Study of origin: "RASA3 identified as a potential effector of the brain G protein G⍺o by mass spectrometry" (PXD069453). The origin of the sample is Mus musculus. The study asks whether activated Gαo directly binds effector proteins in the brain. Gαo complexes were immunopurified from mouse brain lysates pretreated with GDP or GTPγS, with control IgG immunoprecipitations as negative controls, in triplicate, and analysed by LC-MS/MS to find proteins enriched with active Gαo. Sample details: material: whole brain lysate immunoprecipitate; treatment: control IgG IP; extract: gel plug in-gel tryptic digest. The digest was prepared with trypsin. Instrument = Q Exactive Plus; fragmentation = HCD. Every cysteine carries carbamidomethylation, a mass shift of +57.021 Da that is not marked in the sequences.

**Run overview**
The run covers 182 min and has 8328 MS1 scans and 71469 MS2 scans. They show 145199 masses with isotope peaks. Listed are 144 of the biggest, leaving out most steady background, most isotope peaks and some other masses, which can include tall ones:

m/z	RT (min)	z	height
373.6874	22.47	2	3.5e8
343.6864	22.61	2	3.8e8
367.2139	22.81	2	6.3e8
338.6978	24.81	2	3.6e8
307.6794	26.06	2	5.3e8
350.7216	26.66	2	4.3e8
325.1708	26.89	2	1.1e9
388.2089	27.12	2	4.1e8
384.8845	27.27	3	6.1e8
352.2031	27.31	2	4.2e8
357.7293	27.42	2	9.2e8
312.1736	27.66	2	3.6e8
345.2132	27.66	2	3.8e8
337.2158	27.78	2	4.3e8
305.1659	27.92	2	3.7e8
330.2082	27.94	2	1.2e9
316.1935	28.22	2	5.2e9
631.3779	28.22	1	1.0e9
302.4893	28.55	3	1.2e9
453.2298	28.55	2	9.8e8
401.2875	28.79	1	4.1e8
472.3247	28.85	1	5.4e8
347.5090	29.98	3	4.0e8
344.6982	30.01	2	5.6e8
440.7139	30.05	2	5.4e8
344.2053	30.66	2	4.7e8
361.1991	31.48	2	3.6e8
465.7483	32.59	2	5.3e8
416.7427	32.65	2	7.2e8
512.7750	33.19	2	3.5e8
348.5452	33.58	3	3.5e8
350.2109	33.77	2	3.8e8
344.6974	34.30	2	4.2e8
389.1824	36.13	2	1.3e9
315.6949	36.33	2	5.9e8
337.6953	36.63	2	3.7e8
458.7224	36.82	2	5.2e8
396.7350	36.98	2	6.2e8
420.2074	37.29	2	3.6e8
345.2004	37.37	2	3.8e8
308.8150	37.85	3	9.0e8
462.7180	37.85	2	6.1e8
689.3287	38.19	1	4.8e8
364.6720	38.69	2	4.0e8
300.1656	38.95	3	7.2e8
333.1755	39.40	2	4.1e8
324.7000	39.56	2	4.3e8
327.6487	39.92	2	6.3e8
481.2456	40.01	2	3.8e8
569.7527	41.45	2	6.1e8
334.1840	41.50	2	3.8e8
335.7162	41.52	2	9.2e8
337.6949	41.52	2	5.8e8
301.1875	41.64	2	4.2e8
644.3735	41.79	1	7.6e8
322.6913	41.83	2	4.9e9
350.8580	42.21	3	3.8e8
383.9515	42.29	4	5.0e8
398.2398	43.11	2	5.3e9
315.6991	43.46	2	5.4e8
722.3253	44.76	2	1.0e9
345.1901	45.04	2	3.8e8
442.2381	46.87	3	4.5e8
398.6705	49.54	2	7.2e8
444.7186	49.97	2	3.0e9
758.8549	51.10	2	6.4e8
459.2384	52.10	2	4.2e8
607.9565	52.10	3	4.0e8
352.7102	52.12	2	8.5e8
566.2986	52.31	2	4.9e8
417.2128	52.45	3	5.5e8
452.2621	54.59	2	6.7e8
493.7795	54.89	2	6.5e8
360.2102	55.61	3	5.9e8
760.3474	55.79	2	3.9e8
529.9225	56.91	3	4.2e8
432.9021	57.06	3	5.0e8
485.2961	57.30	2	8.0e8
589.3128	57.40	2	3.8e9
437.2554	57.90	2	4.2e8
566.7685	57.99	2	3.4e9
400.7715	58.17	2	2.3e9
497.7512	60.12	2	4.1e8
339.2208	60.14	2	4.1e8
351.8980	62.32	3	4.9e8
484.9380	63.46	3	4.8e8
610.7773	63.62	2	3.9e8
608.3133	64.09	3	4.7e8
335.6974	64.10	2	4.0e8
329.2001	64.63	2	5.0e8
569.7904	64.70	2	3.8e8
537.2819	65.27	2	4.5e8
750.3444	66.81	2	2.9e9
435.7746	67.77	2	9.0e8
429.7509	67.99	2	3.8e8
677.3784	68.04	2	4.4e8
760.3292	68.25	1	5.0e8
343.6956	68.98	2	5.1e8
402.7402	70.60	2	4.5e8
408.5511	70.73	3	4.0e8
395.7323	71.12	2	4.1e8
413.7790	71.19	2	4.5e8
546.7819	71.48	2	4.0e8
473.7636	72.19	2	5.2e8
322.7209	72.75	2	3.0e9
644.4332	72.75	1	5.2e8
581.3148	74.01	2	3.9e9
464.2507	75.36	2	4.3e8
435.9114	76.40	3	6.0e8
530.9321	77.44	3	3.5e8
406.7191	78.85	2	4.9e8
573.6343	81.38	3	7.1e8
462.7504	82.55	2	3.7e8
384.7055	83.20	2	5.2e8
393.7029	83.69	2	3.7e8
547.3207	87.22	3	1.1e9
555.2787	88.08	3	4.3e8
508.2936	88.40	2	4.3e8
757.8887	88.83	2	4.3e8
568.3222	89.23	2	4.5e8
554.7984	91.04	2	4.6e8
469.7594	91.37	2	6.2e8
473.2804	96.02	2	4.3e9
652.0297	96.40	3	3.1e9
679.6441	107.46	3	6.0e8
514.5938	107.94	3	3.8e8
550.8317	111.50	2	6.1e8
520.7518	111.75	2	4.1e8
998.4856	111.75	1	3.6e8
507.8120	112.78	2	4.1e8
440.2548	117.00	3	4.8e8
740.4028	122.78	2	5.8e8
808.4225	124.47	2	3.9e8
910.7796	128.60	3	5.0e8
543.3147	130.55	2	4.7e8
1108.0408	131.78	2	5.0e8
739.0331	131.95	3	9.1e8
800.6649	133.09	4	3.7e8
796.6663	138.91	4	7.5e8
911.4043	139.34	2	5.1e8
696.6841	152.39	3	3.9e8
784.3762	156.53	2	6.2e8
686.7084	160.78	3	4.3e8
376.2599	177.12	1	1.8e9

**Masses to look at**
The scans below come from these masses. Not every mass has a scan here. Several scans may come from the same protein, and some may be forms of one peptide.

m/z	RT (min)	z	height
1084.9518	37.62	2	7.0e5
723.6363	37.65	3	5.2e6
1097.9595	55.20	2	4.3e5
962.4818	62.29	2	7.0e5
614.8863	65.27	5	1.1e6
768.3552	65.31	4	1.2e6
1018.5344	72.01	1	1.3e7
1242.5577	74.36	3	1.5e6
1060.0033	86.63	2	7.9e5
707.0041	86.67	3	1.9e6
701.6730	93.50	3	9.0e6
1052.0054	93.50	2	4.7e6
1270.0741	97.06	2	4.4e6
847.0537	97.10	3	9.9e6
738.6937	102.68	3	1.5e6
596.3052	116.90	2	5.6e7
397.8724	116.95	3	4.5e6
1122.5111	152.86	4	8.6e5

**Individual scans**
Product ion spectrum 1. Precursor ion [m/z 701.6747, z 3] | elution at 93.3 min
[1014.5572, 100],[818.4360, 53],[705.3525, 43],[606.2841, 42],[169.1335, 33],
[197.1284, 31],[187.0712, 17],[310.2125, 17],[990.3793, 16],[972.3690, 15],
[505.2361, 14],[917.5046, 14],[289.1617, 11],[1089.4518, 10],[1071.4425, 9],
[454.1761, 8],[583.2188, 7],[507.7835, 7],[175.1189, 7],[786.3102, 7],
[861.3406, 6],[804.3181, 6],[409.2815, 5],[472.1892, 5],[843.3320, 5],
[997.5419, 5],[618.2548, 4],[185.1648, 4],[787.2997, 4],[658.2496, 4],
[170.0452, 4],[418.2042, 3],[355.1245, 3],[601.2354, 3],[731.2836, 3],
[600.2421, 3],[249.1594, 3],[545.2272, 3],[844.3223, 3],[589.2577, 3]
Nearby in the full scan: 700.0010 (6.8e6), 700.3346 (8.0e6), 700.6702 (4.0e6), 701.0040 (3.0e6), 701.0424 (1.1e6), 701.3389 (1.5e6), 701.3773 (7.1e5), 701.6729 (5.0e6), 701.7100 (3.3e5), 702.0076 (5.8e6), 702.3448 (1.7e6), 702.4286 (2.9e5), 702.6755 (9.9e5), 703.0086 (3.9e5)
Candidate: QMAGTEGEGEVPVLVTSENR [confident, 99%]
Protein: Ankyrin-2 (Ank2, Q8C8R3)
Ions assigned: 175.1189: y(1), 289.1617: y(2), 418.2042: y(3), 505.2361: y(4), 606.2841: y(5), 705.3525: y(6), 818.4360: y(7), 917.5046: y(8), 1014.5572: y(9), 507.7835: y(9)++, 618.2548: b(6), 804.3181: b(8), 861.3406: b(9), 990.3793: b(10), 1089.4518: b(11), 589.2577: y(5)-NH3, 472.1892: b(5)-NH3, 600.2421: b(6)-H2O, 658.2496: b(7)-NH3, 786.3102: b(8)-H2O, 787.2997: b(8)-NH3, 843.3320: b(9)-H2O, 972.3690: b(10)-H2O, 1071.4425: b(11)-H2O, 169.1335: int(VP-CO), 187.0712: int(EG), 197.1284: int(VP), 310.2125: int(PVL), 409.2815: int(VPVL)

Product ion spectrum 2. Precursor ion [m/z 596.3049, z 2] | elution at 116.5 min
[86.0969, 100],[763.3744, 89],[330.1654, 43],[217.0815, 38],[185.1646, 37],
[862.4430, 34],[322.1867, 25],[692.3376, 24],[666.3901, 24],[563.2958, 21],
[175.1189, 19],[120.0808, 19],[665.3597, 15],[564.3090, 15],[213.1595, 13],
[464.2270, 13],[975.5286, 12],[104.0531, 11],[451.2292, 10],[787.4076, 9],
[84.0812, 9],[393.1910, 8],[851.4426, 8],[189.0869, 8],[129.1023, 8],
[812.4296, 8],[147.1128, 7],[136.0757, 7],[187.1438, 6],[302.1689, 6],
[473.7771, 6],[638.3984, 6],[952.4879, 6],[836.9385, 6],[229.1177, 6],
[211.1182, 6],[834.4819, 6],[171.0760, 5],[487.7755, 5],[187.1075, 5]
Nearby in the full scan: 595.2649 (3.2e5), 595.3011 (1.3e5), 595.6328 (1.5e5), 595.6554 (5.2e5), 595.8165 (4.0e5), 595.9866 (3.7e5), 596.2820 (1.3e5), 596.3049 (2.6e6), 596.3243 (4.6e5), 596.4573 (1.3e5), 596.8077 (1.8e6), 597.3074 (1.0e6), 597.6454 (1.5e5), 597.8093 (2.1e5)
Candidate: TDLVAEVASMR [confident, 99%]
Protein: Ankyrin-2 (Ank2, Q8C8R3)
Ions assigned: 175.1189: y(1), 393.1910: y(3), 464.2270: y(4), 563.2958: y(5), 692.3376: y(6), 763.3744: y(7), 862.4430: y(8), 975.5286: y(9), 217.0815: b(2), 330.1654: b(3), 189.0869: a(2), 302.1689: a(3), 185.1646: int(LV-CO), 213.1595: int(LV), 229.1177: int(DL), 86.0969: Imm-L/I, 104.0531: Imm-M

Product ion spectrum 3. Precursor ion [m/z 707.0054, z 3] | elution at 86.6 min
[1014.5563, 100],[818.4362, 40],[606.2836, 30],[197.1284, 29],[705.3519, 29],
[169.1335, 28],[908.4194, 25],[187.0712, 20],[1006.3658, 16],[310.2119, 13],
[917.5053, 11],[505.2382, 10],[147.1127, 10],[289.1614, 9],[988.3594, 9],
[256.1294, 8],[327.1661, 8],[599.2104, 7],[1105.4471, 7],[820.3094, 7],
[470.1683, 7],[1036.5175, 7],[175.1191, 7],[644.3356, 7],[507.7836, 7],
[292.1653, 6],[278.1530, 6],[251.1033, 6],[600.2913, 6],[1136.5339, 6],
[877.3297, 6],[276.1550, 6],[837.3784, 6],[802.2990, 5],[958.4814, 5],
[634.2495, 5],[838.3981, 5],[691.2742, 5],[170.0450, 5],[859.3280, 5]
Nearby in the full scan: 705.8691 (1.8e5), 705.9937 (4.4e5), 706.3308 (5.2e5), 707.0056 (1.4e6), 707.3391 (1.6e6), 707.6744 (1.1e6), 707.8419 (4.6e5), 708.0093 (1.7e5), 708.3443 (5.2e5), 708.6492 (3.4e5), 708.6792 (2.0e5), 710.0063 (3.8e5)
Against scan 1, the neutral mass is about 15.99 Da heavier. Shared peaks include that scan's y(2), y(4), y(5), y(6), y(7), y(8), y(9) and y(9)++. Moved by the same mass: scan 1's b(6) to 634.2495, b(8) to 820.3094, b(9) to 877.3297, b(11) to 1105.4471.
Candidate: QM[+15.9949]AGTEGEGEVPVLVTSENR [confident, 99%]
Protein: Ankyrin-2 (Ank2, Q8C8R3)
Ions assigned: 175.1191: y(1), 289.1614: y(2), 505.2382: y(4), 606.2836: y(5), 705.3519: y(6), 818.4362: y(7), 917.5053: y(8), 1014.5563: y(9), 507.7836: y(9)++, 634.2495: b(6), 691.2742: b(7), 820.3094: b(8), 877.3297: b(9), 1105.4471: b(11), 802.2990: b(8)-H2O, 859.3280: b(9)-H2O, 988.3594: b(10)-H2O, 169.1335: int(VP-CO), 187.0712: int(EG), 197.1284: int(VP), 310.2119: int(PVL)

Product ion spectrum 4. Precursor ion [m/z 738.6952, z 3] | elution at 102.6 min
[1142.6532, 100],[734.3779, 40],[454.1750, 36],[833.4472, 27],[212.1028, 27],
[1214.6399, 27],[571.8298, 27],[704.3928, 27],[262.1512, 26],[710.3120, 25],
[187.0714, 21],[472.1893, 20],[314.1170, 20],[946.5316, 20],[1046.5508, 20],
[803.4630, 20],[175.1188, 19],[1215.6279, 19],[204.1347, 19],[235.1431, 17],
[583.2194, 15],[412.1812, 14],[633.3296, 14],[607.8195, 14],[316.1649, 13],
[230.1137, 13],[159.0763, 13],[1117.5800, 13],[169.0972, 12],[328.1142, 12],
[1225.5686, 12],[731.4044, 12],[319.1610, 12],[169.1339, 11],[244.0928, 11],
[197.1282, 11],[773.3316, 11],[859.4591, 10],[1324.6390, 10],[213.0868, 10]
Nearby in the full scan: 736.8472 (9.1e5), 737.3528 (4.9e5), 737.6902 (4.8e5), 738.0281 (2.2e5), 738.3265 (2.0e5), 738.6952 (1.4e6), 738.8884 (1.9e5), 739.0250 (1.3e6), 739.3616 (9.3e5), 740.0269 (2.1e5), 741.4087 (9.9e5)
Candidate: [-17.0265]-QMAGTEGEGEVPVLVTSENRK [probable, 90%]
Protein: Ankyrin-2 (Ank2, Q8C8R3)
Ions assigned: 633.3296: y(5), 734.3779: y(6), 833.4472: y(7), 946.5316: y(8), 1142.6532: y(10), 571.8298: y(10)++, 314.1170: b(3), 472.1893: b(5), 454.1750: b(5)-H2O, 583.2194: b(6)-H2O, 212.1028: int(AGT-H2O), 230.1137: int(AGT), 244.0928: int(GEG)

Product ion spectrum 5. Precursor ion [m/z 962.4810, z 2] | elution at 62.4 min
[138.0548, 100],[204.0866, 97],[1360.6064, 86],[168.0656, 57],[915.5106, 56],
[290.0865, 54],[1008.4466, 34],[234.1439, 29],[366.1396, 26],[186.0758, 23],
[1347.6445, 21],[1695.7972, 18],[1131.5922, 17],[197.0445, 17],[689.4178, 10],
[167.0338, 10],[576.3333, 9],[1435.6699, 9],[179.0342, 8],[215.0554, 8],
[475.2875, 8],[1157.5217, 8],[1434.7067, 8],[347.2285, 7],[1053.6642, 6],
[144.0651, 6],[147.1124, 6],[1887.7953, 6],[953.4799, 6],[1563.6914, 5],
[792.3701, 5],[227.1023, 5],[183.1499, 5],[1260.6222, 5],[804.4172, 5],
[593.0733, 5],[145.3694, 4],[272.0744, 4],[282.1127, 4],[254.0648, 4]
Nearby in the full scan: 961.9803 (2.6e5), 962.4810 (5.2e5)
Candidate: KVSSSSSESEPELTQLSK picked at isotope +1 [confident, 99%]
Protein: Ankyrin-2 (Ank2, Q8C8R3)
Ions assigned: 147.1124: y(1), 234.1439: y(2), 347.2285: y(3), 475.2875: y(4), 576.3333: y(5), 689.4178: y(6), 915.5106: y(8), 1131.5922: y(10), 1260.6222: y(11), 1434.7067: y(13), 1695.7972: y(16), 792.3701: b(8), 1008.4466: b(10), 1347.6445: b(13), 953.4799: precursor-NH3++

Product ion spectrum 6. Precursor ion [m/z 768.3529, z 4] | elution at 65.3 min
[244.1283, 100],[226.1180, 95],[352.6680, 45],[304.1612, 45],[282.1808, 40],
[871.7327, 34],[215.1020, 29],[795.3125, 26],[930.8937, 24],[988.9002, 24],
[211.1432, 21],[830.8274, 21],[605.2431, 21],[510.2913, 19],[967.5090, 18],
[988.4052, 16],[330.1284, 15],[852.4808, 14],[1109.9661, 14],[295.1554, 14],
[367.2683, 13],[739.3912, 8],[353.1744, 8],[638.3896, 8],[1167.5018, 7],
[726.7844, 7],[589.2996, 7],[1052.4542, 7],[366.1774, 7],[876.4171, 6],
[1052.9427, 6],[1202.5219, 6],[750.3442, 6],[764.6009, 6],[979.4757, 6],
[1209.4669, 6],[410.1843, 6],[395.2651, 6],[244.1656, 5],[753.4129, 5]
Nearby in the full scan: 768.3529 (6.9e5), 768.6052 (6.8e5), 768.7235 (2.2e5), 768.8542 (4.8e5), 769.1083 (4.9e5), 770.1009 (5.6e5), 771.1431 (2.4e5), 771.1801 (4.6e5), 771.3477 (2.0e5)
Candidate: DVDKPLAIDKDSLAHQDTCEN[+0.9840]DREER [confident, 98%]
Protein: Ankyrin-2 (Ank2, Q8C8R3)
Ions assigned: 304.1612: y(2), 589.2996: y(4), 295.1554: y(4)++, 352.6680: y(5)++, 410.1843: y(6)++, 1209.4669: y(9), 605.2431: y(9)++, 726.7844: y(11)++, 795.3125: y(12)++, 830.8274: y(13)++, 930.8937: y(15)++, 988.4052: y(16)++, 1052.4542: y(17)++, 1109.9661: y(18)++, 871.7327: y(22)+++, 215.1020: b(2), 330.1284: b(3), 739.3912: b(7), 852.4808: b(8), 967.5090: b(9), 211.1432: int(PL), 244.1283: int(DK), 282.1808: int(PLA), 395.2651: int(PLAI), 510.2913: int(PLAID), 638.3896: int(PLAIDK), 988.9002: y(16)++ iso1

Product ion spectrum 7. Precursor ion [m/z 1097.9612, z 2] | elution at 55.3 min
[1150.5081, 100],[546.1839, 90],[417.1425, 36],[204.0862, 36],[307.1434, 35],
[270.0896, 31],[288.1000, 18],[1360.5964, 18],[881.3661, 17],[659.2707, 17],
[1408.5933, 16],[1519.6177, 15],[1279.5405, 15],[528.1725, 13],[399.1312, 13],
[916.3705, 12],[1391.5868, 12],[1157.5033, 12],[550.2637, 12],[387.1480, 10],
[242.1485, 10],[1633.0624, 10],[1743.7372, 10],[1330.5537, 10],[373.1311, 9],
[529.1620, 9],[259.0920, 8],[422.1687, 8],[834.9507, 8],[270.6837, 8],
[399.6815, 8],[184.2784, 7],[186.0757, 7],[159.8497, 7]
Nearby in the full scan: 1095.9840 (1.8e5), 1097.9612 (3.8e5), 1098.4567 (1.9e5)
Candidate: [+42.0106]-MNEEIQEEPATSEDKDCK [probable, 85%]
Protein: Ankyrin-2 (Ank2, Q8C8R3)
Ions assigned: 307.1434: y(2), 422.1687: y(3), 550.2637: y(4), 881.3661: y(7), 1150.5081: y(10), 1279.5405: y(11), 1408.5933: y(12), 288.1000: b(2), 417.1425: b(3), 546.1839: b(4), 659.2707: b(5), 916.3705: b(7), 1519.6177: y(13)-NH3, 270.0896: b(2)-H2O, 399.1312: b(3)-H2O, 528.1725: b(4)-H2O, 529.1620: b(4)-NH3, 242.1485: int(IQ), 259.0920: int(EE), 387.1480: int(QEE)

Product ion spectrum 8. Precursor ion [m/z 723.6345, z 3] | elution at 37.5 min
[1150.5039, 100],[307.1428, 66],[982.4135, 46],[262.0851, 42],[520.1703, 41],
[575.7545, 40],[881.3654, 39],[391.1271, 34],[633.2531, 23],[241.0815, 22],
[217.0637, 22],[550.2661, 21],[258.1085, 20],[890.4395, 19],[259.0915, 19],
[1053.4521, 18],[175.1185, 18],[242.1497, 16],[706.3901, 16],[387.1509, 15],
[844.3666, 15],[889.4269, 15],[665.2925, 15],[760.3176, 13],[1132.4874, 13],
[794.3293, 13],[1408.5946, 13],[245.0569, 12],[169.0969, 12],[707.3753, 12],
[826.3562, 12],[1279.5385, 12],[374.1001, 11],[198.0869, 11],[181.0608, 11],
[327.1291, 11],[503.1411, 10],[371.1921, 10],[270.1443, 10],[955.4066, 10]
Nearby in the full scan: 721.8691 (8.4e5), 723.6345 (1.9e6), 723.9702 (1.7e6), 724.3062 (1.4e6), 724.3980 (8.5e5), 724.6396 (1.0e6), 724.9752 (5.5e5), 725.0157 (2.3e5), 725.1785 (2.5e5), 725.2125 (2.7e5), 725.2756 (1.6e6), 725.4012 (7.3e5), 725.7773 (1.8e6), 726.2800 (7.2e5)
Against scan 7, the neutral mass is about 26.03 Da lighter. The peaks in common include that scan's y(2), y(4), y(7), y(10), y(11) and y(12). Shifted by that mass: scan 7's b(3) to 391.1271, b(4) to 520.1703, b(5) to 633.2531.
Candidate: M[+15.9949]NEEIQEEPATSEDKDCK [confident, 99%]
Protein: Ankyrin-2 (Ank2, Q8C8R3)
Ions assigned: 307.1428: y(2), 550.2661: y(4), 665.2925: y(5), 794.3293: y(6), 881.3654: y(7), 982.4135: y(8), 1053.4521: y(9), 1150.5039: y(10), 575.7545: y(10)++, 1279.5385: y(11), 1408.5946: y(12), 262.0851: b(2), 391.1271: b(3), 520.1703: b(4), 633.2531: b(5), 1132.4874: y(10)-H2O, 760.3176: y(13)-NH3++, 198.0869: b(2)-CH4SO, 245.0569: b(2)-NH3, 327.1291: b(3)-CH4SO, 374.1001: b(3)-NH3, 503.1411: b(4)-NH3, 826.3562: b(7)-CH4SO, 169.0969: int(PA), 241.0815: int(EE-H2O), 242.1497: int(IQ), 258.1085: int(QE), 259.0915: int(EE), 270.1443: int(PAT), 371.1921: int(EIQ), 387.1509: int(QEE)

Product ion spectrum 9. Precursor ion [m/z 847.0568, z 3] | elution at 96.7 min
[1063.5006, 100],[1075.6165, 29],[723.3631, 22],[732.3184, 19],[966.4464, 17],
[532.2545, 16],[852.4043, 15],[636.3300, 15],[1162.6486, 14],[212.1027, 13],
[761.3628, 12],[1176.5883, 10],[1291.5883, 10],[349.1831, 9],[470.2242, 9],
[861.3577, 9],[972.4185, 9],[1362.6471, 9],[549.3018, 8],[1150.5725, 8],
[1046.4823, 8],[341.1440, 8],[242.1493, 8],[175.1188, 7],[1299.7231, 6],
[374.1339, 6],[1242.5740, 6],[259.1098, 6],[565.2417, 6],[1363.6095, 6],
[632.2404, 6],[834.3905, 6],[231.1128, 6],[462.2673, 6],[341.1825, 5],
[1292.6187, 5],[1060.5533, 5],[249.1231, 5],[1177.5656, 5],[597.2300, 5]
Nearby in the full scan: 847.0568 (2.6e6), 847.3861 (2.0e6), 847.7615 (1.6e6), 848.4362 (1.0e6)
Candidate: EFDPSGVESTQADLPNESSSLSSR [confident, 99%]
Protein: Ankyrin-2 (Ank2, Q8C8R3)
Ions assigned: 175.1188: y(1), 349.1831: y(3), 462.2673: y(4), 549.3018: y(5), 636.3300: y(6), 723.3631: y(7), 852.4043: y(8), 966.4464: y(9), 1063.5006: y(10), 532.2545: y(10)++, 1176.5883: y(11), 1362.6471: y(13), 732.3184: b(7), 861.3577: b(8), 834.3905: y(8)-H2O, 1046.4823: y(10)-NH3, 259.1098: b(2)-H2O, 374.1339: b(3)-H2O, 249.1231: a(2), 212.1027: int(PN), 341.1440: int(PNE), 341.1825: int(PSGV), 470.2242: int(PSGVE)

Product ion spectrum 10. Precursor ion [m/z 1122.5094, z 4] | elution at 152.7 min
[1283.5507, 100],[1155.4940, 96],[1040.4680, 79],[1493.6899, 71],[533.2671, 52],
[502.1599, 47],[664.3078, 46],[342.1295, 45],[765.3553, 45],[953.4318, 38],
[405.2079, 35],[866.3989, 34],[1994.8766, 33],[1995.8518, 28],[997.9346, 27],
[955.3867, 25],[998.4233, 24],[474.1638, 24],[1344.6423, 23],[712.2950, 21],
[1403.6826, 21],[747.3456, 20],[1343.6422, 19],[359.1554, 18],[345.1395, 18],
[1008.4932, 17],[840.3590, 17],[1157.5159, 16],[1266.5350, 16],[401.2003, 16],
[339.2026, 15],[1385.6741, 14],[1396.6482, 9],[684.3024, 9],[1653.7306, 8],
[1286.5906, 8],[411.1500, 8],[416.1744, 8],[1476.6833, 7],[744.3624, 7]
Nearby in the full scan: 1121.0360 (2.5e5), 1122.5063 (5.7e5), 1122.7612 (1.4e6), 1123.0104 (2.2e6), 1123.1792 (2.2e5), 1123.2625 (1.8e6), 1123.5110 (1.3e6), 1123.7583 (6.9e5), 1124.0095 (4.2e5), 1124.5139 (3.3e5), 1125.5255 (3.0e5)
Candidate: EIASPSS[+79.9663]PVKVEVTITDQALESMPEDCPIQDSSTTMQTER [possible, 60%]; alternatively EIAS[+79.9663]PSSPVKVEVTITDQALESMPEDCPIQDSSTTMQTER [unlikely, 15%]; alternatively EIASPS[+79.9663]SPVKVEVTITDQALESMPEDCPIQDSSTTMQTER [unlikely, 10%]
The peaks do not settle the modification site.
Protein: Ankyrin-2 (Ank2, Q8C8R3)
Ions assigned, assuming the first: 405.2079: y(3), 533.2671: y(4), 664.3078: y(5), 765.3553: y(6), 866.3989: y(7), 953.4318: y(8), 1040.4680: y(9), 1155.4940: y(10), 1283.5507: y(11), 1396.6482: y(12), 1493.6899: y(13), 747.3456: y(13)++, 1653.7306: y(14), 997.9346: y(17)++, 401.2003: b(4), 1403.6826: b(13), 1266.5350: y(11)-NH3, 1476.6833: y(13)-NH3, 1286.5906: b(12)-H2O, 1385.6741: b(13)-H2O, 744.3624: b(14)-NH3++, 1008.4932: b(19)-NH3++, 339.2026: int(PIQ), 342.1295: int(PED), 345.1395: int(TDQ), 359.1554: int(QTE), 416.1744: int(TDQA), 502.1599: int(PEDC), 712.2950: int(PEDCPI)

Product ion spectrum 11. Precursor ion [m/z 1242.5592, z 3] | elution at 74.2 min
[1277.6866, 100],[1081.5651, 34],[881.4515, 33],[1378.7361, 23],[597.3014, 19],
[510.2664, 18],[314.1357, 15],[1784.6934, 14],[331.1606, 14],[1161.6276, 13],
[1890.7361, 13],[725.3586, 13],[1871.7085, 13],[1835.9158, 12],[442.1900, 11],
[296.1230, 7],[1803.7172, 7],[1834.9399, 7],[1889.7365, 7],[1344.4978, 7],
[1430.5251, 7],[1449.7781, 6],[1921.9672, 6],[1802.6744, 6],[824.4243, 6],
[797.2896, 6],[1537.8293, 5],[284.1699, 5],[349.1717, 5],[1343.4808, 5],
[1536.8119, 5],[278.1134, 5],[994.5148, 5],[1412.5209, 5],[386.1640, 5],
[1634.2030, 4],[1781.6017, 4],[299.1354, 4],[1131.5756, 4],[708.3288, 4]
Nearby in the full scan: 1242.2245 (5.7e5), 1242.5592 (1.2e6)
Candidate: ETTQPETCDGHGCETVSPSNSATPVSLGVQSPEHK picked at isotope +2 [probable, 90%]
Protein: Ankyrin-2 (Ank2, Q8C8R3)
Ions assigned: 284.1699: y(2), 510.2664: y(4), 597.3014: y(5), 725.3586: y(6), 824.4243: y(7), 881.4515: y(8), 994.5148: y(9), 1081.5651: y(10), 1277.6866: y(12), 1378.7361: y(13), 1449.7781: y(14), 1536.8119: y(15), 1834.9399: y(18), 1921.9672: y(19), 1802.6744: b(16), 1889.7365: b(17), 708.3288: y(6)-NH3, 314.1357: b(3)-H2O, 442.1900: b(4)-H2O, 1784.6934: b(16)-H2O, 1871.7085: b(17)-H2O, 299.1354: int(PSN), 331.1606: int(TTQ), 1890.7361: b(17) iso1

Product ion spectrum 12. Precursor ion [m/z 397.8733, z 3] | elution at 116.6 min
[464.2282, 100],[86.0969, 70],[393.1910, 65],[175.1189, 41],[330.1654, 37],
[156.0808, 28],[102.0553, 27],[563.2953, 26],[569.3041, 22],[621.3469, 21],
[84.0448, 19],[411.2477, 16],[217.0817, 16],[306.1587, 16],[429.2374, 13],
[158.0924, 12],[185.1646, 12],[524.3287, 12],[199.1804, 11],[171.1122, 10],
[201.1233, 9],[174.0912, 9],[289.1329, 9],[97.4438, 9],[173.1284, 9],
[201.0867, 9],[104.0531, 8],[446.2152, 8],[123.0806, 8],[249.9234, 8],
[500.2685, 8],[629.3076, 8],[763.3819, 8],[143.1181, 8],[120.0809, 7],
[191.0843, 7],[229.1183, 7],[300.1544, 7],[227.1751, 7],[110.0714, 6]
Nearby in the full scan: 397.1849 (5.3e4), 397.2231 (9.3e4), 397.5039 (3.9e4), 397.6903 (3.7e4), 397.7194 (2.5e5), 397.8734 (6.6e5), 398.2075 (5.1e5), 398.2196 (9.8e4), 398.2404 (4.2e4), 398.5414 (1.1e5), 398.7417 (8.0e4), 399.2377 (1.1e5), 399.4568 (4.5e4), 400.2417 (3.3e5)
The same neutral mass as scan 2, at another charge and at about the same time. Shared peaks include that scan's b(2), b(3), y(1), y(3), y(4), y(5) and y(7).
Candidate: TDLVAEVASMR [confident, 99%]
Protein: Ankyrin-2 (Ank2, Q8C8R3)
Ions assigned: 175.1189: y(1), 306.1587: y(2), 393.1910: y(3), 464.2282: y(4), 563.2953: y(5), 763.3819: y(7), 217.0817: b(2), 330.1654: b(3), 429.2374: b(4), 500.2685: b(5), 629.3076: b(6), 158.0924: y(1)-NH3, 289.1329: y(2)-NH3, 446.2152: y(4)-H2O, 143.1181: int(VA-CO), 171.1122: int(VA), 201.0867: int(AE), 201.1233: int(DL-CO), 229.1183: int(DL), 300.1544: int(VAE), 84.0448: Imm-E-H2O, 86.0969: Imm-L/I, 102.0553: Imm-E, 104.0531: Imm-M

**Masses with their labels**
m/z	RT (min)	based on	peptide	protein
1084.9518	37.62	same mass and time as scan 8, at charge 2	M[+15.9949]NEEIQEEPATSEDKDCK	Ank2
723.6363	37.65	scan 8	M[+15.9949]NEEIQEEPATSEDKDCK	Ank2
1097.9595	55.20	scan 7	[+42.0106]-MNEEIQEEPATSEDKDCK	Ank2
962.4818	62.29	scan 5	KVSSSSSESEPELTQLSK picked at isotope +1	Ank2
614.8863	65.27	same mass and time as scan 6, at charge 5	DVDKPLAIDKDSLAHQDTCEN[+0.9840]DREER	Ank2
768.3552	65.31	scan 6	DVDKPLAIDKDSLAHQDTCEN[+0.9840]DREER	Ank2
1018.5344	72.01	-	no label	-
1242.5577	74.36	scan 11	ETTQPETCDGHGCETVSPSNSATPVSLGVQSPEHK picked at isotope +2	Ank2
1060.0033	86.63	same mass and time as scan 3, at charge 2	QM[+15.9949]AGTEGEGEVPVLVTSENR	Ank2
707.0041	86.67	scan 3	QM[+15.9949]AGTEGEGEVPVLVTSENR	Ank2
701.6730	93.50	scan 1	QMAGTEGEGEVPVLVTSENR	Ank2
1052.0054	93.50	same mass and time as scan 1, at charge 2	QMAGTEGEGEVPVLVTSENR	Ank2
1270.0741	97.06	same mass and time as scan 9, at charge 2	EFDPSGVESTQADLPNESSSLSSR	Ank2
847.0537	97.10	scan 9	EFDPSGVESTQADLPNESSSLSSR	Ank2
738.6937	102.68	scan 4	[-17.0265]-QMAGTEGEGEVPVLVTSENRK	Ank2
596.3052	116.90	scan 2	TDLVAEVASMR	Ank2
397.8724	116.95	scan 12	TDLVAEVASMR	Ank2
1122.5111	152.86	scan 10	EIASPSS[+79.9663]PVKVEVTITDQALESMPEDCPIQDSSTTMQTER (site uncertain)	Ank2

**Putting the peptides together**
- Scans 1, 2, 3, 4, 5, 6, 7, 8, 9, 10, 11 and 12: 9 peptides of Ankyrin-2 (Ank2, Q8C8R3). These scans cover residues 2455-2465, 2598-2635, 2683-2700, 2725-2809 and 2821-2860 of its 3898 residues.